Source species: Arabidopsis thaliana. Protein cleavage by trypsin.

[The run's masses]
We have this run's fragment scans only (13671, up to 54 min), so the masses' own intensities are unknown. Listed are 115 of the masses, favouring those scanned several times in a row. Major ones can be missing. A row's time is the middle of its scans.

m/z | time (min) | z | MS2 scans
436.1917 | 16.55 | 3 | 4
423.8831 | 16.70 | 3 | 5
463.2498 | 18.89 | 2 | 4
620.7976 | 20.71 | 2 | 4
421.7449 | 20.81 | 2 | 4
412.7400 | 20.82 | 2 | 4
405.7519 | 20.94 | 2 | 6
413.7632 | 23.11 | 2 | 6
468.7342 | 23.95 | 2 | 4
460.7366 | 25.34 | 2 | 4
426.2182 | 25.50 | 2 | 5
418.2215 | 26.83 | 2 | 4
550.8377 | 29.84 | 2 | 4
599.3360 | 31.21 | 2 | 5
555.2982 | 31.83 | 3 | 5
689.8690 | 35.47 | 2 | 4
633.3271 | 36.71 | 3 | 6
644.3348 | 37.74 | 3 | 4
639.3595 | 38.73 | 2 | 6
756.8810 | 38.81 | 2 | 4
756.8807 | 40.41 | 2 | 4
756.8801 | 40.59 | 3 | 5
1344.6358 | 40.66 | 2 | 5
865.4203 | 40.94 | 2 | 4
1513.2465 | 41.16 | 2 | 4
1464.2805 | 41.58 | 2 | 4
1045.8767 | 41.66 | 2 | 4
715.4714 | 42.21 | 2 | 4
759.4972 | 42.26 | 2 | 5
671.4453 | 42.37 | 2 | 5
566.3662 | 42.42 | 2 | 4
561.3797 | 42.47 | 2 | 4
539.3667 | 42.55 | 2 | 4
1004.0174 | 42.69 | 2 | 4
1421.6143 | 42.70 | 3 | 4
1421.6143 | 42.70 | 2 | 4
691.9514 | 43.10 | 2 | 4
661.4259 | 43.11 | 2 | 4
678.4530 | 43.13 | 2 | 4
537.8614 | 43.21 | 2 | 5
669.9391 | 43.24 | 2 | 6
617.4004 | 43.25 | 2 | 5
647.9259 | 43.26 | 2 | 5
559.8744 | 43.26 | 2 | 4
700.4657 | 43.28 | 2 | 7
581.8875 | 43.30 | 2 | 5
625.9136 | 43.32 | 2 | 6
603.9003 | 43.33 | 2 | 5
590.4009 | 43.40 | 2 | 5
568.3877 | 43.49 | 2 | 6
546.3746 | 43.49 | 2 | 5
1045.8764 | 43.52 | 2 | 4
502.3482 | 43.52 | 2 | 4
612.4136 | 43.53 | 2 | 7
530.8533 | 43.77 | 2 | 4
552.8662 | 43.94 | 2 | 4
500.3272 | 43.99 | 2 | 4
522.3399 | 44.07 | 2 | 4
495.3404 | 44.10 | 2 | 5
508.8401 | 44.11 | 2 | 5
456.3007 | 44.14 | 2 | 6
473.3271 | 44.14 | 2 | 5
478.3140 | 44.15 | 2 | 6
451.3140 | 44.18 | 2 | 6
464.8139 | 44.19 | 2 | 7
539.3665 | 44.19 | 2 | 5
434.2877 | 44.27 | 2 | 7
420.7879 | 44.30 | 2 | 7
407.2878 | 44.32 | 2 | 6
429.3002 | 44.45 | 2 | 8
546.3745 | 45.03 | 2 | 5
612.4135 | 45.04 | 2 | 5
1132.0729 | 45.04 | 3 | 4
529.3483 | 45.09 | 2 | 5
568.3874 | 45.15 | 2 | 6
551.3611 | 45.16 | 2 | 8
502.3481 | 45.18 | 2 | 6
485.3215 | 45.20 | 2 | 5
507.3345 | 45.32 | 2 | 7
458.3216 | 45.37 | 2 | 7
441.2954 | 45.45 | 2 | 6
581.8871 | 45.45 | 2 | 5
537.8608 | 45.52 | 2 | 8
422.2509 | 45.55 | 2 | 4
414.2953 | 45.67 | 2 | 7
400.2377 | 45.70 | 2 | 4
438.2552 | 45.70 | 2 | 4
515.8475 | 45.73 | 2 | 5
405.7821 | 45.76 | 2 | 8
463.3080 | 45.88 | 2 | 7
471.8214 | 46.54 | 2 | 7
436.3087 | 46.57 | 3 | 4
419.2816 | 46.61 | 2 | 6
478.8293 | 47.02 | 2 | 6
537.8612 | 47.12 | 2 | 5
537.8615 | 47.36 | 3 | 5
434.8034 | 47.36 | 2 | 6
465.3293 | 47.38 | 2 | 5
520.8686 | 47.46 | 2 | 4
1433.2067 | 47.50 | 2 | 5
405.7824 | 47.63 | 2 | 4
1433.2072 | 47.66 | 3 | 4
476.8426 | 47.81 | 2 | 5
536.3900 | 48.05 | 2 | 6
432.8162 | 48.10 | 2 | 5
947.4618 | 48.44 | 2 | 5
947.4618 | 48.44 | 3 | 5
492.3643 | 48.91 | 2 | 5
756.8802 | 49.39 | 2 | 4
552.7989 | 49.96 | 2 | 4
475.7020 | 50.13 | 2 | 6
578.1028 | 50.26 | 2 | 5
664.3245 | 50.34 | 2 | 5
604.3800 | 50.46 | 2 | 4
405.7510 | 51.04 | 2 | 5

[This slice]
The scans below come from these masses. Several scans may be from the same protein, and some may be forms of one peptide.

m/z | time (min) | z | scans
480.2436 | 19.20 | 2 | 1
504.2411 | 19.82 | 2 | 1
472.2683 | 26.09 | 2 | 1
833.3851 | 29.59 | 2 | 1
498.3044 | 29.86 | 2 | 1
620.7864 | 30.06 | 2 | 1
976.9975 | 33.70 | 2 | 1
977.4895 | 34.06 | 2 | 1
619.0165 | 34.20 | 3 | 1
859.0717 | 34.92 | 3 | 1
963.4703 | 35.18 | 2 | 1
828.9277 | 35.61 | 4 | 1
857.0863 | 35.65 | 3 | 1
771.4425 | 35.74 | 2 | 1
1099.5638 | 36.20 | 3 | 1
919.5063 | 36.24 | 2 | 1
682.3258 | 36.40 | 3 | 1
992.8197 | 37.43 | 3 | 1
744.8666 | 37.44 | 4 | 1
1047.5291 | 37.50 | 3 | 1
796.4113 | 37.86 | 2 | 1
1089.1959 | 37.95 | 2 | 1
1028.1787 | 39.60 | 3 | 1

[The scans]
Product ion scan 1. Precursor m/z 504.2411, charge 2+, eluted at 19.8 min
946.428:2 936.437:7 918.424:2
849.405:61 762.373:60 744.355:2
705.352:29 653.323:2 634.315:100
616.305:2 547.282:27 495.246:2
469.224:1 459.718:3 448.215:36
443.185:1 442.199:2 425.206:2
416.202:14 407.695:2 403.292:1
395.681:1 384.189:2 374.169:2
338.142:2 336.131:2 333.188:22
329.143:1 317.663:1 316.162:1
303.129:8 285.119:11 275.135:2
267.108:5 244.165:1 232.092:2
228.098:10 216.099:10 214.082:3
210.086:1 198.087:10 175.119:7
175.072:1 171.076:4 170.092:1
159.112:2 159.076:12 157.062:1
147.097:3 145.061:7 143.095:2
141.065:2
Plausible peptides: {"ASSGASVDSAR": "99%"}
From: 26S proteasome non-ATPase regulatory subunit 2 homolog A (RPN1A, Q9SIV2)
Explained peaks: 141.065 b2-H2O | 145.061 int(SG) | 157.062 int(SS-H2O) | 159.076 b2 | 175.072 int(SS) | 175.119 y1 | 198.087 int(SGA-H2O) | 214.082 int(SSG-H2O) | 216.099 int(SGA) | 228.098 b3-H2O | 232.092 int(SSG) | 275.135 a4 | 285.119 b4-H2O | 303.129 b4 | 316.162 y3-NH3 | 317.663 y6++ | 333.188 y3 | 374.169 b5 | 416.202 y9-H2O++ | 425.206 y9++ | 443.185 b6-H2O | 448.215 y4 | 459.718 y10-H2O++ | 547.282 y5 | 616.305 y6-H2O | 634.315 y6 | 705.352 y7 | 762.373 y8 | 849.405 y9 | 918.424 y10-H2O | 936.437 y10

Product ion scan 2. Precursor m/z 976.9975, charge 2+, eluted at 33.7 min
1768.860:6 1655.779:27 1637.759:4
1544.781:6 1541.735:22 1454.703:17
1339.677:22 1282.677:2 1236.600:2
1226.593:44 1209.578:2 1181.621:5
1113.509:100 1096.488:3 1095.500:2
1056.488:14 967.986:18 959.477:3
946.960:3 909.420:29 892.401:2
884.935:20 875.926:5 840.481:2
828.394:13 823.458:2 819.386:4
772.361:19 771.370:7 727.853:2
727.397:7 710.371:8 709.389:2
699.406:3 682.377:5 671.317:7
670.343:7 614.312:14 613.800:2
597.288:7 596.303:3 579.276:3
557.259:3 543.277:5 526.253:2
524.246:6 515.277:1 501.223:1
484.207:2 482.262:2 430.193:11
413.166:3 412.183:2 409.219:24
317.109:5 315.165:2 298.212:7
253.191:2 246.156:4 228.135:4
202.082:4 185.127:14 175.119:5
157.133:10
Plausible peptides: {"ALLNSDLIGFHTFDYAR": "99%"}
From: Probable alpha,alpha-trehalose-phosphate synthase [UDP-forming] 7 (TPS7, Q9LMI0) (or a close relative)
Explained peaks: 157.133 a2 | 175.119 y1 | 185.127 b2 | 202.082 int(NS) | 228.135 int(LN) | 246.156 y2 | 298.212 b3 | 315.165 int(LNS) | 317.109 int(NSD) | 409.219 y3 | 430.193 int(LNSD) | 482.262 b5-NH3 | 524.246 y4 | 557.259 y9++ | 596.303 b6-H2O | 597.288 b6-NH3 | 613.800 y10++ | 614.312 b6 | 670.343 y11++ | 671.317 y5 | 699.406 a7 | 709.389 b7-H2O | 710.371 b7-NH3 | 727.397 b7 | 727.853 y12++ | 771.370 y13++ | 772.361 y6 | 819.386 y14-H2O++ | 823.458 b8-NH3 | 828.394 y14++ | 840.481 b8 | 875.926 y15-H2O++ | 884.935 y15++ | 892.401 y7-NH3 | 909.420 y7 | 967.986 precursor-H2O++ | 1056.488 y8 | 1095.500 y9-H2O | 1096.488 y9-NH3 | 1113.509 y9 | 1181.621 b11 | 1209.578 y10-NH3 | 1226.593 y10 | 1282.677 b12 | 1339.677 y11 | 1454.703 y12 | 1541.735 y13 | 1544.781 b14 | 1637.759 y14-H2O | 1655.779 y14 | 1768.860 y15

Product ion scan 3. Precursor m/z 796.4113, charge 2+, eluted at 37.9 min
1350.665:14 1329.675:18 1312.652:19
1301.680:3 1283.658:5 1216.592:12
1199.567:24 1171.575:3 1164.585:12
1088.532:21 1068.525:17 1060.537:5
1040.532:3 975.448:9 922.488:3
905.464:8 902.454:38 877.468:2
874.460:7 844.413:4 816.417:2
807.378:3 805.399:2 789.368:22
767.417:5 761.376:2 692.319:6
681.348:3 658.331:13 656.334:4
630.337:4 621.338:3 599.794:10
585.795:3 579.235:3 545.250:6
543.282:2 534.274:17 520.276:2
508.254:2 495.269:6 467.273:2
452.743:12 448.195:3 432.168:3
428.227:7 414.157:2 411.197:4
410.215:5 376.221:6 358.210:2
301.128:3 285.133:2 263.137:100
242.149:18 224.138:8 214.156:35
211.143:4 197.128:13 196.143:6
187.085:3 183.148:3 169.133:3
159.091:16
Plausible peptides: {"QIWPLFHYMLPF": "99%"}
From: Probable alpha,alpha-trehalose-phosphate synthase [UDP-forming] 7 (TPS7, Q9LMI0)
Explained peaks: 159.091 immonium W | 183.148 int(PL-CO) | 211.143 int(PL) | 214.156 a2 | 224.138 b2-H2O | 242.149 b2 | 263.137 y2 | 285.133 int(FH) | 301.128 int(HY) | 358.210 y3-H2O | 376.221 y3 | 410.215 b3-H2O | 411.197 b3-NH3 | 428.227 b3 | 432.168 int(HYM) | 448.195 int(FHY) | 452.743 b7-H2O++ | 495.269 int(PLFH) | 508.254 b4-NH3 | 534.274 y8++ | 543.282 b8++ | 545.250 int(HYML) | 579.235 int(FHYM) | 599.794 b9-H2O++ | 621.338 b5-NH3 | 656.334 b10-H2O++ | 658.331 int(PLFHY) | 767.417 b6-H2O | 789.368 int(PLFHYM) | 807.378 y6 | 905.464 b7-NH3 | 922.488 b7 | 1068.525 b8-NH3 | 1164.585 y9 | 1199.567 b9-NH3 | 1216.592 b9 | 1301.680 a10 | 1312.652 b10-NH3 | 1329.675 b10 | 1350.665 y10

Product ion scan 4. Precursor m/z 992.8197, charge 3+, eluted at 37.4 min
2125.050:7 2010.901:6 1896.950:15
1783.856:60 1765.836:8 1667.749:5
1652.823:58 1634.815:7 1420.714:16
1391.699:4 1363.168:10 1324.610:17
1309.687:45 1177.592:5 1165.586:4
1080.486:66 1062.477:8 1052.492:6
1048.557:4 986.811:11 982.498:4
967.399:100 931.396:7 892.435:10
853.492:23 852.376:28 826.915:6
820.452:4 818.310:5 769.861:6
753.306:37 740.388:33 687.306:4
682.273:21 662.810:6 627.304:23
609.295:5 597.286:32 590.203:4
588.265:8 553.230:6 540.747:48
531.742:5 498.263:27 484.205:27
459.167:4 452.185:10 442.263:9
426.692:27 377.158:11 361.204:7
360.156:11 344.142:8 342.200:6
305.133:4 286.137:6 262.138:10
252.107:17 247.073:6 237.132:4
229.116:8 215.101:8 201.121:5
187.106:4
Plausible peptides: {"HNAETEAVDLLMDVEDLDLLLEHVDK": "99%"}
From: 26S proteasome non-ATPase regulatory subunit 2 homolog A (RPN1A, Q9SIV2)
Explained peaks: 187.106 int(VD-CO) | 201.121 int(DL-CO) | 215.101 int(VD) | 229.116 int(DL) | 237.132 int(HV) | 247.073 int(MD) | 252.107 b2 | 262.138 y2 | 286.137 int(AVD) | 305.133 b3-H2O | 342.200 int(DLL) | 344.142 int(DVE) | 360.156 int(LMD) | 361.204 y3 | 377.158 b7++ | 426.692 b8++ | 452.185 b4 | 459.167 int(DVED) | 484.205 b9++ | 498.263 y4 | 531.742 b10-H2O++ | 540.747 b10++ | 553.230 b5 | 597.286 b11++ | 609.295 y5-H2O | 627.304 y5 | 662.810 b12++ | 682.273 b6 | 740.388 y6 | 753.306 b7 | 769.861 b14++ | 826.915 y14++ | 852.376 b8 | 892.435 y15++ | 967.399 b9 | 986.811 precursor-H2O+++ | 1052.492 a10 | 1062.477 b19++ | 1080.486 b10 | 1309.687 y11 | 1324.610 b12 | 1363.168 y24++ | 1420.714 y12-H2O | 1634.815 y14-H2O | 1652.823 y14 | 1667.749 b15 | 1765.836 y15-H2O | 1783.856 y15 | 1896.950 y16 | 2125.050 y18

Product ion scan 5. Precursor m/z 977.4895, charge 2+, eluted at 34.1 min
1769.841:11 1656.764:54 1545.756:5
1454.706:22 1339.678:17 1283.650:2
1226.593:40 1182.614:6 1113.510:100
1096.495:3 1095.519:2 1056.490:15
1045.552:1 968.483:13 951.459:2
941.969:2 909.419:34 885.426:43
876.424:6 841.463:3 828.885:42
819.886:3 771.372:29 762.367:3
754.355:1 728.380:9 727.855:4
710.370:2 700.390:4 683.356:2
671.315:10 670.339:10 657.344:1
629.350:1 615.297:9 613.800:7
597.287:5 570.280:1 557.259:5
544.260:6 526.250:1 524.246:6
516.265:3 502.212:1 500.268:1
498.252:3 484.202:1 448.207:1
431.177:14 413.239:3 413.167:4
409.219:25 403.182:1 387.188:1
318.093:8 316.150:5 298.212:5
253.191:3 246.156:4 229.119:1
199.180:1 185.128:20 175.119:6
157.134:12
Relative to scan 2, this peptide measures about 0.98 Da heavier. Shared peaks include scan 2's y9++, y10, y10++, y11, y11++, y12, y12++ and y13++. Moved by the same mass: scan 2's b6 to 615.297, b7 to 728.380, b8 to 841.463, b11 to 1182.614, b12 to 1283.650.
Plausible peptides: {"ALLN[Deamidated]SDLIGFHTFDYAR": "99%"}
From: Probable alpha,alpha-trehalose-phosphate synthase [UDP-forming] 7 (TPS7, Q9LMI0) (or a close relative)
Explained peaks: 157.134 a2 | 175.119 y1 | 185.128 b2 | 229.119 int(LN[Deamidated]) | 246.156 y2 | 298.212 b3 | 316.150 int(LN[Deamidated]S) | 318.093 int(N[Deamidated]SD) | 409.219 y3 | 413.239 b4 | 431.177 int(LN[Deamidated]SD) | 500.268 b5 | 524.246 y4 | 557.259 y9++ | 597.287 b6-H2O | 613.800 y10++ | 615.297 b6 | 670.339 y11++ | 671.315 y5 | 700.390 a7 | 710.370 b7-H2O | 727.855 y12++ | 728.380 b7 | 754.355 y6-H2O | 762.367 y13-H2O++ | 771.372 y13++ | 819.886 y14-H2O++ | 828.885 y14++ | 841.463 b8 | 876.424 y15-H2O++ | 885.426 y15++ | 909.419 y7 | 941.969 y16++ | 968.483 precursor-H2O++ | 1045.552 b10 | 1056.490 y8 | 1113.510 y9 | 1182.614 b11 | 1226.593 y10 | 1283.650 b12 | 1339.678 y11 | 1454.706 y12 | 1545.756 b14 | 1656.764 y14 | 1769.841 y15

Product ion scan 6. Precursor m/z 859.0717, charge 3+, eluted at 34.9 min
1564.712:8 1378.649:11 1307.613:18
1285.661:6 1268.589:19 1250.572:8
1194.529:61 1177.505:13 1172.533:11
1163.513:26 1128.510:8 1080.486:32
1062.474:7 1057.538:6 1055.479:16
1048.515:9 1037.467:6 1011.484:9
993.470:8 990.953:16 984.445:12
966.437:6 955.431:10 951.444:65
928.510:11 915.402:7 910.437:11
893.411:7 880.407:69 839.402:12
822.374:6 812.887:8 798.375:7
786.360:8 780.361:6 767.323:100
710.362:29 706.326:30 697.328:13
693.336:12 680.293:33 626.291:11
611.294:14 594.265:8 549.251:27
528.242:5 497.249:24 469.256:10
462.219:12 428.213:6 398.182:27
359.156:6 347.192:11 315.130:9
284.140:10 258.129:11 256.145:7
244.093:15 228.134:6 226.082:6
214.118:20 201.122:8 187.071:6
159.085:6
Plausible peptides: {"VNPWNVEATGEALNEALSMSDAEK": "99%"}
From: Probable alpha,alpha-trehalose-phosphate synthase [UDP-forming] 7 (TPS7, Q9LMI0)
Explained peaks: 187.071 int(GE) | 201.122 int(LS) | 214.118 b2 | 226.082 int(NE-H2O) | 228.134 int(LN) | 244.093 int(NE) | 256.145 int(PW-CO) | 284.140 int(PW) | 315.130 int(NEA) | 347.192 y3 | 359.156 int(EATG) | 398.182 int(NPW) | 428.213 int(EALN) | 462.219 y4 | 469.256 a4 | 497.249 b4 | 549.251 y5 | 594.265 b5-NH3 | 611.294 b5 | 626.291 int(PWNVE) | 680.293 y6 | 693.336 b6-NH3 | 697.328 int(PWNVEA) | 710.362 b6 | 767.323 y7 | 822.374 b7-NH3 | 839.402 b7 | 880.407 y8 | 893.411 b8-NH3 | 910.437 b8 | 951.444 y9 | 993.470 b9-H2O | 1011.484 b9 | 1062.474 y10-H2O | 1080.486 y10 | 1172.533 y22-H2O++ | 1177.505 y11-NH3 | 1194.529 y11 | 1250.572 b12-H2O | 1268.589 b12 | 1307.613 y12 | 1378.649 y13 | 1564.712 y15

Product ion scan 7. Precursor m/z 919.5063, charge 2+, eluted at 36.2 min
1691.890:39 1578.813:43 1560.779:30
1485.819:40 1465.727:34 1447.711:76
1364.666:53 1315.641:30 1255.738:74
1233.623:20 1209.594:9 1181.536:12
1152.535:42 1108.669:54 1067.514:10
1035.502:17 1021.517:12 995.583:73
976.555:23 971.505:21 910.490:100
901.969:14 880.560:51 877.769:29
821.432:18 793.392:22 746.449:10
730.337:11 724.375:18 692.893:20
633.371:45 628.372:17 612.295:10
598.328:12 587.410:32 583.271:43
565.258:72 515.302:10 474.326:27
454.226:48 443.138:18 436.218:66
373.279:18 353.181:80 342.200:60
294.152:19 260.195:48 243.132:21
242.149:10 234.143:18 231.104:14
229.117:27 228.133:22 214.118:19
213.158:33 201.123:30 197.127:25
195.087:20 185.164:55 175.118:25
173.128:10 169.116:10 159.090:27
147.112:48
Plausible peptides: {"[Gln->pyro-Glu]-QLQTEFLDHGVLTLLK": "99%"}
From: Protein IWS1 homolog 1 (IWS1, F4ICK8)
Explained peaks: 147.112 y1 | 185.164 int(VL-CO) | 195.087 int(HG) | 197.127 a2 | 201.123 int(LD-CO) | 213.158 int(VL) | 229.117 int(LD) | 242.149 int(LQ) | 260.195 y2 | 294.152 int(HGV) | 353.181 b3 | 373.279 y3 | 436.218 b4-H2O | 454.226 b4 | 474.326 y4 | 565.258 b5-H2O | 583.271 b5 | 587.410 y5 | 628.372 y11++ | 692.893 y12++ | 730.337 b6 | 880.560 y8 | 910.490 precursor-H2O++ | 995.583 y9 | 1108.669 y10 | 1152.535 b10 | 1255.738 y11 | 1364.666 b12 | 1447.711 b13-H2O | 1465.727 b13 | 1485.819 y13 | 1578.813 b14 | 1691.890 b15

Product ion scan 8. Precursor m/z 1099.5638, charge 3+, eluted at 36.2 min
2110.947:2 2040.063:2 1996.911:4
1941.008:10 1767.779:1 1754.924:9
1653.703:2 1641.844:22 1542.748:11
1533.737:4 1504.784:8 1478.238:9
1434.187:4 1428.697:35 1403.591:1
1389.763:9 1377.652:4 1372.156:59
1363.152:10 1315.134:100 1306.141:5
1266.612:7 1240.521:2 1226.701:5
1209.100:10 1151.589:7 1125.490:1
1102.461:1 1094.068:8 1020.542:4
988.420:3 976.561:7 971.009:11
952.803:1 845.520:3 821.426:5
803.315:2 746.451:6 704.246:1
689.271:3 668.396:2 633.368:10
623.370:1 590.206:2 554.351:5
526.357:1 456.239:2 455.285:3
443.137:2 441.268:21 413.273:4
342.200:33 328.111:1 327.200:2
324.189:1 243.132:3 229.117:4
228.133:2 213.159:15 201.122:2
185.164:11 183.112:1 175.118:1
Plausible peptides: {"VIEVINPDDDFVWIHDYHLMVLPTFLR": "99%"}
From: Probable alpha,alpha-trehalose-phosphate synthase [UDP-forming] 7 (TPS7, Q9LMI0)
Explained peaks: 175.118 y1 | 185.164 a2 | 201.122 int(EV-CO) | 213.159 b2 | 228.133 int(IN) | 229.117 int(EV) | 243.132 int(IE) | 324.189 b3-H2O | 327.200 int(VIN) | 328.111 int(PDD) | 342.200 b3 | 413.273 a4 | 441.268 b4 | 443.137 int(PDDD) | 455.285 int(IEVI) | 456.239 int(EVIN) | 526.357 a5 | 554.351 b5 | 590.206 int(PDDDF) | 633.368 y5 | 668.396 b6 | 689.271 int(PDDDFV) | 746.451 y6 | 821.426 y13++ | 845.520 y7 | 971.009 y15++ | 976.561 y8 | 1020.542 y16++ | 1094.068 y17++ | 1151.589 y18++ | 1209.100 y19++ | 1226.701 y10 | 1266.612 y20++ | 1306.141 y21-H2O++ | 1315.134 y21++ | 1363.152 y22-H2O++ | 1372.156 y22++ | 1389.763 y11 | 1428.697 y23++ | 1478.238 y24++ | 1504.784 y12 | 1542.748 b13 | 1641.844 y13 | 1754.924 y14 | 1941.008 y15 | 2040.063 y16

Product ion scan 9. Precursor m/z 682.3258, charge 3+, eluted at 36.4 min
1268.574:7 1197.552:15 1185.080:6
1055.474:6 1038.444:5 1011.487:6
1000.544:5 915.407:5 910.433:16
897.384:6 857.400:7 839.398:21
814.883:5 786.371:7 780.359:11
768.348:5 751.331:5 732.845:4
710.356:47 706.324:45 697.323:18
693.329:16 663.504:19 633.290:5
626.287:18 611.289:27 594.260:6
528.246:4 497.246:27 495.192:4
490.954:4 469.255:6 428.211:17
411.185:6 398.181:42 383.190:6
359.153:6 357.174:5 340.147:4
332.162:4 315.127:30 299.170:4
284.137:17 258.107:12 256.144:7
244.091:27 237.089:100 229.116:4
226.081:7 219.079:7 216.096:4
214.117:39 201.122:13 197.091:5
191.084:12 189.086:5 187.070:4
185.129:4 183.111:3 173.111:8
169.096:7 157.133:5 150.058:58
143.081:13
Compared with scan 6, the neutral mass is about 530.24 Da lighter. Recurring here: that scan's b2, b4, b5, b6, b7, b8, b9 and b12. Shifted by that mass: scan 6's y6 to 150.058 (y1 here), y7 to 237.089 (y2 here).
Plausible peptides: {"VNPWNVEATGEALNEALSM": "99%"}
From: Probable alpha,alpha-trehalose-phosphate synthase [UDP-forming] 7 (TPS7, Q9LMI0)
Explained peaks: 150.058 y1 | 183.111 int(LS-H2O) | 187.070 int(GE) | 197.091 b2-NH3 | 201.122 int(LS) | 214.117 b2 | 216.096 int(NE-CO) | 219.079 y2-H2O | 226.081 int(NE-H2O) | 229.116 int(VE) | 237.089 y2 | 244.091 int(NE) | 256.144 int(PW-CO) | 258.107 int(GEA) | 284.137 int(PW) | 299.170 int(ALN) | 315.127 int(NEA) | 332.162 y3-H2O | 357.174 int(LNE) | 359.153 int(EATG) | 398.181 int(NPW) | 428.211 int(EALN) | 469.255 a4 | 497.246 b4 | 594.260 b5-NH3 | 611.289 b5 | 626.287 int(PWNVE) | 693.329 b6-NH3 | 697.323 int(PWNVEA) | 710.356 b6 | 839.398 b7 | 910.433 b8 | 1011.487 b9 | 1197.552 b11 | 1268.574 b12

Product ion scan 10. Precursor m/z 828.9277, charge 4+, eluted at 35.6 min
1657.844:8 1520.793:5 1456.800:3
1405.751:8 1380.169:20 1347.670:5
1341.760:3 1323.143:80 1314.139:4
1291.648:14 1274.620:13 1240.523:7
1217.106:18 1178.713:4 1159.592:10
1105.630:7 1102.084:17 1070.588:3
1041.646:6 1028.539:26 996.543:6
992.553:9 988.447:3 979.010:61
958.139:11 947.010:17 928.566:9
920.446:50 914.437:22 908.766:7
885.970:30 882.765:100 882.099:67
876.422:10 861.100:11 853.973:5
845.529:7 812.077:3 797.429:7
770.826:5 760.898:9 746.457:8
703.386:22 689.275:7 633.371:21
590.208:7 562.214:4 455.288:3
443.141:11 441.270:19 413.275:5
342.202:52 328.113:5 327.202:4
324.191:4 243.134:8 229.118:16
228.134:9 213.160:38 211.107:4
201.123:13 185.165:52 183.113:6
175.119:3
Against scan 8, the neutral mass is about 16.01 Da heavier. Recurring here: scan 8's b2, b3, b4, y1, y5, y6 and y7. Shifted by that mass, divided by the ion's charge: scan 8's y8 to 992.553, y12 to 1520.793, y13 to 1657.844, y15++ to 979.010, y16++ to 1028.539.
Plausible peptides: {"VIEVINPDDDFVWIHDYHLM[Oxidation]VLPTFLR": "99%"}
From: Probable alpha,alpha-trehalose-phosphate synthase [UDP-forming] 7 (TPS7, Q9LMI0)
Explained peaks: 175.119 y1 | 185.165 a2 | 201.123 int(EV-CO) | 211.107 int(EV-H2O) | 213.160 b2 | 228.134 int(IN) | 229.118 int(EV) | 243.134 int(IE) | 324.191 b3-H2O | 327.202 int(VIN) | 328.113 int(PDD) | 342.202 b3 | 413.275 a4 | 441.270 b4 | 443.141 int(PDDD) | 455.288 int(IEVI) | 590.208 int(PDDDF) | 633.371 y5 | 689.275 int(PDDDFV) | 703.386 y11++ | 746.457 y6 | 760.898 y12++ | 845.529 y7 | 853.973 y14-CH4SO++ | 885.970 y14++ | 920.446 y22+++ | 928.566 y8-CH4SO | 947.010 y15-CH4SO++ | 958.139 y23+++ | 979.010 y15++ | 992.553 y8 | 996.543 y16-CH4SO++ | 1028.539 y16++ | 1041.646 y9-CH4SO | 1102.084 y17++ | 1159.592 y18++ | 1217.106 y19++ | 1274.620 y20++ | 1314.139 y21-H2O++ | 1323.143 y21++ | 1341.760 y11-CH4SO | 1380.169 y22++ | 1456.800 y12-CH4SO | 1520.793 y12 | 1657.844 y13

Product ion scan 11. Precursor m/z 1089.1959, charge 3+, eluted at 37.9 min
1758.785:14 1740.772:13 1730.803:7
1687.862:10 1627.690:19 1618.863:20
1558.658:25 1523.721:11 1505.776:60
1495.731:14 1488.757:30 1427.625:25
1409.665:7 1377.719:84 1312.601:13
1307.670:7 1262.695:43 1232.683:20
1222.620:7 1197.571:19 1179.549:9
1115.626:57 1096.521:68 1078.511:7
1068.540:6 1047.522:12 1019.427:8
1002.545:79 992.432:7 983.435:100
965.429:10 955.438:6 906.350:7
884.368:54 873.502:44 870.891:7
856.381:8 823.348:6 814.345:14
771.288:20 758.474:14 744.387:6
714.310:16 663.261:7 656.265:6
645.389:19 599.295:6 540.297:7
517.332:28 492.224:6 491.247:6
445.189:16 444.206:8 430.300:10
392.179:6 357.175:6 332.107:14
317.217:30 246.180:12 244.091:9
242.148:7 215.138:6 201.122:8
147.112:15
Plausible peptides: {"TDHTGGSDIVLTDDMSLQDFLEDLQSLAVK picked at isotope +2": "99%"}
From: Protein transport protein SEC23 G (SEC23G, Q84WI4)
Explained peaks: 147.112 y1 | 201.122 int(SL) | 215.138 int(LT) | 242.148 int(LQ) | 244.091 int(QD) | 246.180 y2 | 317.217 y3 | 332.107 int(TDD) | 357.175 int(LQD) | 430.300 y4 | 444.206 int(SLQD) | 445.189 int(LTDD) | 492.224 b10++ | 517.332 y5 | 599.295 b12++ | 645.389 y6 | 656.265 b7 | 714.310 b14++ | 744.387 y13-H2O++ | 758.474 y7 | 771.288 b8 | 814.345 b16-H2O++ | 823.348 b16++ | 856.381 a9 | 870.891 b17-H2O++ | 873.502 y8 | 884.368 b9 | 955.438 a10 | 965.429 b10-H2O | 983.435 b10 | 992.432 b19-H2O++ | 1002.545 y9 | 1078.511 b11-H2O | 1096.521 b11 | 1115.626 y10 | 1179.549 b12-H2O | 1197.571 b12 | 1262.695 y11 | 1312.601 b13 | 1377.719 y12 | 1427.625 b14 | 1488.757 y13-NH3 | 1505.776 y13 | 1558.658 b15 | 1618.863 y14 | 1627.690 b16-H2O | 1740.772 b17-H2O | 1758.785 b17

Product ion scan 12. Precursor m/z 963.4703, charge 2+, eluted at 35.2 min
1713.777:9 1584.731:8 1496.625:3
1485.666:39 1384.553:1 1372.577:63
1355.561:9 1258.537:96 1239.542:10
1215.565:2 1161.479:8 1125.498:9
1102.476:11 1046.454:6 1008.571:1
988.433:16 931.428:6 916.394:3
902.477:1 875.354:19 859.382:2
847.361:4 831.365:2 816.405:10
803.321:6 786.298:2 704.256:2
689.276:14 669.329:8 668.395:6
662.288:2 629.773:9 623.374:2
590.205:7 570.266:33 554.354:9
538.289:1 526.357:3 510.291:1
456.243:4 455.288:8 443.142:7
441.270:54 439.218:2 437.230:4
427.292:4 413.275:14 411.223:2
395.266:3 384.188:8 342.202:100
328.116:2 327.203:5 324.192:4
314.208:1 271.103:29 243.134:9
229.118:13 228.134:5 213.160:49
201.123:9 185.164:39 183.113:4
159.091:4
Compared with scan 8, this peptide measures about 1370.74 Da lighter. Shared peaks include scan 8's b2, b3, b4, b5 and b6. Shifted by that mass, divided by the ion's charge: scan 8's y13 to 271.103 (y2 here), y14 to 384.188 (y3 here), y15 to 570.266 (y4 here), y16 to 669.329 (y5 here), y21++ to 629.773 (y10++ here).
Plausible peptides: {"VIEVINPDDDFVWIHD": "99%"}
From: Probable alpha,alpha-trehalose-phosphate synthase [UDP-forming] 7 (TPS7, Q9LMI0)
Explained peaks: 159.091 immonium W | 185.164 a2 | 201.123 int(EV-CO) | 213.160 b2 | 228.134 int(IN) | 229.118 int(EV) | 243.134 int(IE) | 271.103 y2 | 314.208 a3 | 324.192 b3-H2O | 327.203 int(VIN) | 328.116 int(PDD) | 342.202 b3 | 384.188 y3 | 413.275 a4 | 437.230 int(WIH) | 441.270 b4 | 443.142 int(PDDD) | 455.288 int(IEVI) | 456.243 int(EVIN) | 526.357 a5 | 554.354 b5 | 570.266 y4 | 590.205 int(PDDDF) | 629.773 y10++ | 668.395 b6 | 669.329 y5 | 689.276 int(PDDDFV) | 816.405 y6 | 931.428 y7 | 1046.454 y8 | 1161.479 y9 | 1258.537 y10 | 1355.561 y11-NH3 | 1372.577 y11 | 1485.666 y12 | 1584.731 y13 | 1713.777 y14

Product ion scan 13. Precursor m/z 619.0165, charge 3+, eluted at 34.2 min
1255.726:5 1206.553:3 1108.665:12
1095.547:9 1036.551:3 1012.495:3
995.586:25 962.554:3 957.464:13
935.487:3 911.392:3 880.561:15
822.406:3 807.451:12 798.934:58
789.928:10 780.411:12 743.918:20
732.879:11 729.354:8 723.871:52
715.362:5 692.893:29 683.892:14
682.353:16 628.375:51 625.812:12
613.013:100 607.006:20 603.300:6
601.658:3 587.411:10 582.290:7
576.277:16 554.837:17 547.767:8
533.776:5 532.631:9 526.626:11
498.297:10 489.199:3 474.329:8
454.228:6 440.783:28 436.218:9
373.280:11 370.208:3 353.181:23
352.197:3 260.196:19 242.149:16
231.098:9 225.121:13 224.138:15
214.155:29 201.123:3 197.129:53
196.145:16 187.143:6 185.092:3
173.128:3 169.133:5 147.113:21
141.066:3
Compared with scan 7, the neutral mass is about 17.03 Da heavier. Shared peaks include scan 7's y4, y5, y8, y9, y10, y11, y11++ and y12++. Moved by the same mass: scan 7's b3 to 370.208.
Plausible peptides: {"QLQTEFLDHGVLTLLK": "99%"}
From: Protein IWS1 homolog 1 (IWS1, F4ICK8)
Explained peaks: 147.113 y1 | 187.143 y3++ | 214.155 a2 | 224.138 b2-H2O | 225.121 b2-NH3 | 231.098 int(TE) | 242.149 b2 | 260.196 y2 | 352.197 b3-H2O | 353.181 b3-NH3 | 370.208 b3 | 373.280 y3 | 440.783 y8++ | 454.228 b4-NH3 | 474.329 y4 | 498.297 y9++ | 547.767 b9-H2O++ | 554.837 y10++ | 576.277 b10-H2O++ | 582.290 b5-H2O | 587.411 y5 | 613.013 precursor-H2O+++ | 625.812 b11-H2O++ | 628.375 y11++ | 682.353 b12-H2O++ | 683.892 y12-H2O++ | 692.893 y12++ | 729.354 b6-H2O | 732.879 b13-H2O++ | 798.934 y14-NH3++ | 807.451 y14++ | 880.561 y8 | 957.464 b8-H2O | 995.586 y9 | 1108.665 y10 | 1255.726 y11

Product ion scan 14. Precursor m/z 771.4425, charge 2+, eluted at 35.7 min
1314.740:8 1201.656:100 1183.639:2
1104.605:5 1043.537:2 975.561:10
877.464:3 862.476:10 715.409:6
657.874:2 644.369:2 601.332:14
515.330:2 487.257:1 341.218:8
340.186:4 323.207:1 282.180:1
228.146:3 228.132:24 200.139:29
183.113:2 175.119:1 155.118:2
Plausible peptides: {"NIIPELFAENLIR": "90%"}
From: MI domain-containing protein (AN1_LOCUS7142, A0A654ESB4)
Explained peaks: 175.119 y1 | 200.139 a2 | 228.132 b2 | 323.207 b3-H2O | 340.186 int(IPE) | 341.218 b3 | 487.257 int(PELF) | 515.330 y4 | 601.332 y10++ | 644.369 y5 | 657.874 y11++ | 715.409 y6 | 862.476 y7 | 975.561 y8 | 1104.605 y9 | 1183.639 y10-H2O | 1201.656 y10 | 1314.740 y11

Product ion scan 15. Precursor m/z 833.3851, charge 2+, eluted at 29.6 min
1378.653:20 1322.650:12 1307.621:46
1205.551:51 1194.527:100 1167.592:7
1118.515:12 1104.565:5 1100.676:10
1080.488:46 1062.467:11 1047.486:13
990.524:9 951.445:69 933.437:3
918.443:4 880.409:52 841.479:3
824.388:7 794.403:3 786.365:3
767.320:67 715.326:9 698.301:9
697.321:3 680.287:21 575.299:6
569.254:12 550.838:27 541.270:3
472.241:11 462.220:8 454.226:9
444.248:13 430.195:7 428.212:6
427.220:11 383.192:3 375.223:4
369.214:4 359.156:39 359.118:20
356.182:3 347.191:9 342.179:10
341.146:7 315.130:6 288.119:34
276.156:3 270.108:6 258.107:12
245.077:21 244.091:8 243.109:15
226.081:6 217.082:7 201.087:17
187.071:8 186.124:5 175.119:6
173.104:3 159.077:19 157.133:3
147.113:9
Relative to scan 6, the neutral mass is about 909.44 Da lighter. Recurring here: scan 6's y6, y7, y8, y9, y10, y11, y12 and y13. Moved by the same mass: that scan's b12 to 359.156 (b4 here).
Plausible peptides: {"TGEALNEALSMSDAEK": "99%"}
From: Probable alpha,alpha-trehalose-phosphate synthase [UDP-forming] 7 (TPS7, Q9LMI0)
Explained peaks: 147.113 y1 | 159.077 b2 | 187.071 int(GE) | 201.087 int(EA) | 226.081 int(NE-H2O) | 244.091 int(NE) | 258.107 int(GEA) | 270.108 b3-H2O | 276.156 y2 | 288.119 b3 | 315.130 int(NEA) | 341.146 b4-H2O | 347.191 y3 | 359.156 b4 | 428.212 int(EALN) | 444.248 a5 | 454.226 b5-H2O | 462.220 y4 | 472.241 b5 | 569.254 b6-NH3 | 680.287 y6 | 697.321 b7-H2O | 698.301 b7-NH3 | 715.326 b7 | 767.320 y7 | 786.365 b8 | 824.388 precursor-H2O++ | 880.409 y8 | 933.437 y9-H2O | 951.445 y9 | 1062.467 y10-H2O | 1080.488 y10 | 1194.527 y11 | 1307.621 y12 | 1378.653 y13

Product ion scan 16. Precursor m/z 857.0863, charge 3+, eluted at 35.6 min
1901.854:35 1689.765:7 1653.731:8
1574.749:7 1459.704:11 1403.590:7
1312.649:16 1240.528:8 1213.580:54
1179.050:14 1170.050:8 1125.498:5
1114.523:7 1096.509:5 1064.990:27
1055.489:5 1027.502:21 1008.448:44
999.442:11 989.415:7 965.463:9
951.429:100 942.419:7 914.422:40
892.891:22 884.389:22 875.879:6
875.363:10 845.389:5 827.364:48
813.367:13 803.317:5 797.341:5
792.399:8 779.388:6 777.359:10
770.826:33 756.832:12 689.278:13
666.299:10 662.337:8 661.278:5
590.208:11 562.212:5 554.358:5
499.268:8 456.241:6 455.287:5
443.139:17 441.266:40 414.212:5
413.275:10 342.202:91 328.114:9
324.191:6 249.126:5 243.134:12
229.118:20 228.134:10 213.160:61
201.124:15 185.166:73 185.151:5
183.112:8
Against scan 12, the neutral mass is about 643.31 Da heavier. Recurring here: scan 12's b2, b3, b4 and b5. Shifted by that mass: scan 12's y2 to 914.422 (y7 here), y3 to 1027.502 (y8 here), y4 to 1213.580 (y9 here), y5 to 1312.649 (y10 here), y6 to 1459.704 (y11 here).
Plausible peptides: {"VIEVINPDDDFVWIHDYHLMV": "99%"}
From: Probable alpha,alpha-trehalose-phosphate synthase [UDP-forming] 7 (TPS7, Q9LMI0)
Explained peaks: 185.166 a2 | 201.124 int(EV-CO) | 213.160 b2 | 228.134 int(IN) | 229.118 int(EV) | 243.134 int(IE) | 249.126 y2 | 324.191 b3-H2O | 328.114 int(PDD) | 342.202 b3 | 413.275 a4 | 414.212 int(YHL) | 441.266 b4 | 443.139 int(PDDD) | 455.287 int(IEVI) | 499.268 y4 | 554.358 b5 | 590.208 int(PDDDF) | 662.337 y5 | 689.278 int(PDDDFV) | 777.359 y6 | 845.389 y13++ | 914.422 y7 | 942.419 y15-H2O++ | 951.429 y15++ | 999.442 y16-H2O++ | 1008.448 y16++ | 1027.502 y8 | 1064.990 y17++ | 1114.523 y18++ | 1170.050 y19-H2O++ | 1179.050 y19++ | 1213.580 y9 | 1312.649 y10 | 1459.704 y11 | 1574.749 y12 | 1689.765 y13 | 1901.854 y15

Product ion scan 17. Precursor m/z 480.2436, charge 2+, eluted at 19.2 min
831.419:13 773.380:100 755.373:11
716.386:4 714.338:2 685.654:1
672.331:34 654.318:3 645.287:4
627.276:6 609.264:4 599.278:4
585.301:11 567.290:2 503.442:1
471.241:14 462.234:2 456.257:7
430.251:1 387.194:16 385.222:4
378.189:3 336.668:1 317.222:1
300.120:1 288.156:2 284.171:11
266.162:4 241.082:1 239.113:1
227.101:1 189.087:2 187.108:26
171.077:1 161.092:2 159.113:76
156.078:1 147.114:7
Plausible peptides: {"SVTSEATHK": "99%"}
From: Protein SICKLE (SIC, Q9SB47)
Explained peaks: 147.114 y1 | 159.113 a2 | 161.092 int(TS-CO) | 171.077 int(TS-H2O) | 187.108 b2 | 189.087 int(TS) | 239.113 int(TH) | 266.162 y2-H2O | 284.171 y2 | 288.156 b3 | 336.668 y6++ | 378.189 y7-H2O++ | 385.222 y3 | 387.194 y7++ | 456.257 y4 | 471.241 precursor-H2O++ | 567.290 y5-H2O | 585.301 y5 | 654.318 y6-H2O | 672.331 y6 | 755.373 y7-H2O | 773.380 y7

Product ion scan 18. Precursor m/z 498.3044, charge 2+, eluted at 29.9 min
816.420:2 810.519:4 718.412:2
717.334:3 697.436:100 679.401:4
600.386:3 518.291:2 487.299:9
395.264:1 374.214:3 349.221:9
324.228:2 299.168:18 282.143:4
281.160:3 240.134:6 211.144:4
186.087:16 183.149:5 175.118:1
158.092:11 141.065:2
Plausible peptides: {"NAIPILAAGR": "99%"}
From: DEAD-box ATP-dependent RNA helicase 52 (RH52, Q9M2F9)
Explained peaks: 158.092 a2 | 175.118 y1 | 183.149 int(IP-CO) | 186.087 b2 | 211.144 int(IP) | 281.160 b3-H2O | 282.143 b3-NH3 | 299.168 b3 | 324.228 int(IPI) | 349.221 y7++ | 374.214 y4 | 395.264 int(AIPI) | 487.299 y5 | 600.386 y6 | 697.436 y7 | 810.519 y8

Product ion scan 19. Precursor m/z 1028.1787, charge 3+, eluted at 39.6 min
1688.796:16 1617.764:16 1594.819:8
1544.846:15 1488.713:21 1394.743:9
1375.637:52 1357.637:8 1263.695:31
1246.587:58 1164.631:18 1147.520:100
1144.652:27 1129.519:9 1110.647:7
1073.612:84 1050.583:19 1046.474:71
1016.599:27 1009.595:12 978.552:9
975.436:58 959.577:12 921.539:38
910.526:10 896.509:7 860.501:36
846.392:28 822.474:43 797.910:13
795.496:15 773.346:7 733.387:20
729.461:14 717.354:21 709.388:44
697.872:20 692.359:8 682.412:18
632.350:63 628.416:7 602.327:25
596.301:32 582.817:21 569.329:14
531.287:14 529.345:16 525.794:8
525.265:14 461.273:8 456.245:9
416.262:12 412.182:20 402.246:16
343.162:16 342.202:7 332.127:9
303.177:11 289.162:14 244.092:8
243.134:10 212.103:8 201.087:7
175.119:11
Plausible peptides: {"NPAEIALLVENVMAELEVTAEEDAELNR": "80%", "PNAEIALLVENVMAELEVTAEEDAELNR": "20%"}
The order of two neighbouring residues is in doubt.
From: Protein IWS1 homolog 1 (IWS1, F4ICK8), if the peptide is right
Explained peaks for the first candidate: 175.119 y1 | 201.087 int(AE) | 212.103 b2 | 243.134 int(EI) | 244.092 int(EN) | 289.162 y2 | 332.127 int(MAE) | 342.202 int(LVE) | 343.162 int(VEN) | 402.246 y3 | 412.182 b4 | 456.245 int(LVEN) | 525.265 b5 | 531.287 y4 | 596.301 b6 | 602.327 y5 | 692.359 b7-NH3 | 709.388 b7 | 717.354 y6 | 822.474 b8 | 846.392 y7 | 921.539 b9 | 975.436 y8 | 1046.474 y9 | 1050.583 b10 | 1129.519 y10-H2O | 1147.520 y10 | 1164.631 b11 | 1246.587 y11 | 1263.695 b12 | 1357.637 y12-H2O | 1375.637 y12 | 1394.743 b13 | 1488.713 y13 | 1594.819 b15 | 1617.764 y14 | 1688.796 y15

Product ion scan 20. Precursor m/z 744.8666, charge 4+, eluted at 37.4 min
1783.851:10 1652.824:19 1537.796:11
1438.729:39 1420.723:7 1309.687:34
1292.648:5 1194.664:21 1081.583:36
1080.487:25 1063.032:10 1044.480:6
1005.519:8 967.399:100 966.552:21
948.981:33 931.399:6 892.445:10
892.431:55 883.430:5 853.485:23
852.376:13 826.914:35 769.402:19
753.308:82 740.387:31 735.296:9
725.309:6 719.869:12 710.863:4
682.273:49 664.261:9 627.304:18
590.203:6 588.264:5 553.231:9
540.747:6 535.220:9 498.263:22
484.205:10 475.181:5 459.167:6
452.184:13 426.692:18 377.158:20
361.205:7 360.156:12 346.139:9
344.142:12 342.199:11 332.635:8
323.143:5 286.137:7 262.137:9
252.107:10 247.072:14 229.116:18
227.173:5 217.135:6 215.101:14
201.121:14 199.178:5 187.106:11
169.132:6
The same neutral mass as scan 4, at another charge and at about the same time. Recurring here: that scan's y4, y5, y6, y11, y14, y14++, y15 and y15++.
Plausible peptides: {"HNAETEAVDLLMDVEDLDLLLEHVDK": "99%"}
From: 26S proteasome non-ATPase regulatory subunit 2 homolog A (RPN1A, Q9SIV2)
Explained peaks: 187.106 int(VD-CO) | 199.178 int(LL-CO) | 201.121 int(DL-CO) | 215.101 int(VD) | 227.173 int(LL) | 229.116 int(DL) | 247.072 int(MD) | 252.107 b2 | 262.137 y2 | 286.137 int(AVD) | 323.143 b3 | 332.635 b6-H2O++ | 342.199 int(DLL) | 344.142 int(DVE) | 346.139 int(MDV) | 360.156 int(LMD) | 361.205 y3 | 377.158 b7++ | 426.692 b8++ | 452.184 b4 | 459.167 int(DVED) | 475.181 int(MDVE) | 484.205 b9++ | 498.263 y4 | 535.220 b5-H2O | 540.747 b10++ | 553.231 b5 | 627.304 y5 | 664.261 b6-H2O | 682.273 b6 | 710.863 y12-H2O++ | 719.869 y12++ | 735.296 b7-H2O | 740.387 y6 | 753.308 b7 | 769.402 y13++ | 826.914 y14++ | 852.376 b8 | 883.430 y15-H2O++ | 892.431 y15++ | 948.981 y16++ | 966.552 y8 | 967.399 b9 | 1005.519 y17++ | 1063.032 y18++ | 1080.487 b10 | 1081.583 y9 | 1194.664 y10 | 1309.687 y11 | 1420.723 y12-H2O | 1438.729 y12 | 1537.796 y13 | 1652.824 y14 | 1783.851 y15

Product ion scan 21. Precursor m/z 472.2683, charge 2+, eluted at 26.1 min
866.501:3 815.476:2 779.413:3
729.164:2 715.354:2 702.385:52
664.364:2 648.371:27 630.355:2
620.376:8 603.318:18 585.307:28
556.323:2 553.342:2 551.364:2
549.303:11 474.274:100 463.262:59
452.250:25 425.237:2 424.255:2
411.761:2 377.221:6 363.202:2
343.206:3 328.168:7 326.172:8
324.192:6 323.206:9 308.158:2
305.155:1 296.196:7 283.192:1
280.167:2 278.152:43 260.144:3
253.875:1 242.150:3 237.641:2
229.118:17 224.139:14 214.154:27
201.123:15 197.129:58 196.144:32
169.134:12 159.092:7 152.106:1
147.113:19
Plausible peptides: {"QIVEPVMK": "99%"}
From: Probable alpha,alpha-trehalose-phosphate synthase [UDP-forming] 7 (TPS7, Q9LMI0)
Explained peaks: 147.113 y1 | 169.134 int(PV-CO) | 197.129 int(PV) | 201.123 int(VE-CO) | 214.154 a2 | 224.139 b2-H2O | 229.118 int(VE) | 237.641 y4++ | 242.150 b2 | 260.144 y2-H2O | 278.152 y2 | 308.158 int(VEP-H2O) | 323.206 b3-H2O | 324.192 b3-NH3 | 326.172 int(VEP) | 328.168 int(PVM) | 377.221 y3 | 425.237 int(VEPV) | 452.250 b4-H2O | 463.262 precursor-H2O++ | 474.274 y4 | 549.303 b5-H2O | 585.307 y5-H2O | 603.318 y5 | 648.371 b6-H2O | 702.385 y6 | 779.413 b7-H2O | 815.476 y7

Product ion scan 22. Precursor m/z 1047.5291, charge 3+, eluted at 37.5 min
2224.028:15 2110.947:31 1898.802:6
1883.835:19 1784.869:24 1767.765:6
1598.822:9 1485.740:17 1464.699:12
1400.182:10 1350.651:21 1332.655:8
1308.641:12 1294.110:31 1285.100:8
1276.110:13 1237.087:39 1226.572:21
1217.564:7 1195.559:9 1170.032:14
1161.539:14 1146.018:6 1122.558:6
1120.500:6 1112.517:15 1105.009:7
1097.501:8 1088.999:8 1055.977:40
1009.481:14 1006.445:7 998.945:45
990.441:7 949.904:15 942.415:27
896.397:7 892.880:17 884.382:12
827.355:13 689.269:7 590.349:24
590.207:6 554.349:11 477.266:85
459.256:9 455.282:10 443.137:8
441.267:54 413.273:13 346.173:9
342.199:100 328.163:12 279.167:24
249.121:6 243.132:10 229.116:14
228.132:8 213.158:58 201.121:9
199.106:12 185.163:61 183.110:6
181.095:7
Against scan 8, this peptide measures about 156.10 Da lighter. Recurring here: scan 8's b2, b3, b4 and b5. Shifted by that mass, divided by the ion's charge: that scan's y5 to 477.266 (y4 here), y6 to 590.349 (y5 here), y13 to 1485.740 (y12 here), y14 to 1598.822 (y13 here), y21++ to 1237.087 (y20++ here).
Plausible peptides: {"VIEVINPDDDFVWIHDYHLMVLPTFL": "90%"}
From: Probable alpha,alpha-trehalose-phosphate synthase [UDP-forming] 7 (TPS7, Q9LMI0)
Explained peaks: 181.095 int(PT-H2O) | 185.163 a2 | 199.106 int(PT) | 201.121 int(EV-CO) | 213.158 b2 | 228.132 int(IN) | 229.116 int(EV) | 243.132 int(IE) | 249.121 int(TF) | 279.167 y2 | 328.163 int(PTF-H2O) | 342.199 b3 | 346.173 int(PTF) | 413.273 a4 | 441.267 b4 | 443.137 int(PDDD) | 455.282 int(IEVI) | 459.256 y4-H2O | 477.266 y4 | 554.349 b5 | 590.207 int(PDDDF) | 590.349 y5 | 689.269 int(PDDDFV) | 1217.564 b20-H2O++ | 1226.572 b20++ | 1237.087 y20++ | 1276.110 b21++ | 1285.100 y21-H2O++ | 1294.110 y21++ | 1332.655 b22++ | 1350.651 y22++ | 1400.182 y23++ | 1464.699 y24++ | 1485.740 y12 | 1598.822 y13

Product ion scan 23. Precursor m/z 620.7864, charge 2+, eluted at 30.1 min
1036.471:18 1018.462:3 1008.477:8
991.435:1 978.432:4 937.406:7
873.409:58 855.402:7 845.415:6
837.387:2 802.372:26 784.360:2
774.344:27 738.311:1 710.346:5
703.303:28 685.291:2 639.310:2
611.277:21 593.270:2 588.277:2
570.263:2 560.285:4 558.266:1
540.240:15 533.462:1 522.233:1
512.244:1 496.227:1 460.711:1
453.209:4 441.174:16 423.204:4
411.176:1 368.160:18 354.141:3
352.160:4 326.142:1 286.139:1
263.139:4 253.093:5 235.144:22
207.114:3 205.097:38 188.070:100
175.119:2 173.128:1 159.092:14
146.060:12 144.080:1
Plausible peptides: {"YVSTHDVAYW": "98%"}
From: Probable alpha,alpha-trehalose-phosphate synthase [UDP-forming] 7 (TPS7, Q9LMI0) (or a close relative)
Explained peaks: 159.092 immonium W | 205.097 y1 | 235.144 a2 | 253.093 int(HD) | 263.139 b2 | 286.139 int(DVA) | 352.160 int(HDV) | 354.141 int(THD) | 368.160 y2 | 441.174 int(STHD) | 453.209 int(THDV) | 560.285 a5 | 570.263 b5-H2O | 588.277 b5 | 685.291 b6-H2O | 703.303 b6 | 784.360 b7-H2O | 802.372 b7 | 845.415 a8 | 855.402 b8-H2O | 873.409 b8 | 978.432 y8 | 1008.477 a9 | 1018.462 b9-H2O | 1036.471 b9

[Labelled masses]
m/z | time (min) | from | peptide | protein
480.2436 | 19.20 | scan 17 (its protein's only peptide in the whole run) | SVTSEATHK | SIC (rests on one peptide)
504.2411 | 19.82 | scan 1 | ASSGASVDSAR | RPN1A
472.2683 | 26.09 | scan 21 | QIVEPVMK | TPS7
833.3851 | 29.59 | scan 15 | TGEALNEALSMSDAEK | TPS7
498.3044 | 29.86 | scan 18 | NAIPILAAGR | RH52
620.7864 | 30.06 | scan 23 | YVSTHDVAYW | TPS7 (or a close relative)
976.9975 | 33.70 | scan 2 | ALLNSDLIGFHTFDYAR | TPS7 (or a close relative)
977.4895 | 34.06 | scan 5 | ALLN[Deamidated]SDLIGFHTFDYAR | TPS7 (or a close relative)
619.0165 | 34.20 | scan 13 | QLQTEFLDHGVLTLLK | IWS1
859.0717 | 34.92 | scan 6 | VNPWNVEATGEALNEALSMSDAEK | TPS7
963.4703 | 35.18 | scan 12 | VIEVINPDDDFVWIHD | TPS7
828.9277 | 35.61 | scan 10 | VIEVINPDDDFVWIHDYHLM[Oxidation]VLPTFLR | TPS7
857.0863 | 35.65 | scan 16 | VIEVINPDDDFVWIHDYHLMV | TPS7
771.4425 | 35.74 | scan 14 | NIIPELFAENLIR | MI domain-containing protein (A0A654ESB4)
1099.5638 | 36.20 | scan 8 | VIEVINPDDDFVWIHDYHLMVLPTFLR | TPS7
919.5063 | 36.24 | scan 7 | [Gln->pyro-Glu]-QLQTEFLDHGVLTLLK | IWS1
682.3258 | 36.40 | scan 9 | VNPWNVEATGEALNEALSM | TPS7
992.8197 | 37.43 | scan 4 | HNAETEAVDLLMDVEDLDLLLEHVDK | RPN1A
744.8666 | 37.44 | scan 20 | HNAETEAVDLLMDVEDLDLLLEHVDK | RPN1A
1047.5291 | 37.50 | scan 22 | VIEVINPDDDFVWIHDYHLMVLPTFL | TPS7
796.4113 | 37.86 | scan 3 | QIWPLFHYMLPF | TPS7
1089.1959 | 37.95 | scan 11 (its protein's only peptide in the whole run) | TDHTGGSDIVLTDDMSLQDFLEDLQSLAVK picked at isotope +2 | SEC23G (rests on one peptide)
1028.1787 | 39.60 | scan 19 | NPAEIALLVENVMAELEVTAEEDAELNR (uncertain) | IWS1, if the peptide is right

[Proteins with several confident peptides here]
- Scans 1, 4 and 20: 2 peptides of 26S proteasome non-ATPase regulatory subunit 2 homolog A (RPN1A, Q9SIV2). These scans cover residues 193-218 and 357-367 of its 891 residues.
- Scans 2, 3, 5, 6, 8, 9, 10, 12, 15, 16, 21, 22 and 23: 11 peptides of Probable alpha,alpha-trehalose-phosphate synthase [UDP-forming] 7 (TPS7, Q9LMI0). These scans cover residues 151-162, 189-215, 249-265, 488-511, 521-530 and 677-684 of its 851 residues. 2 of the peptides could also come from a close relative.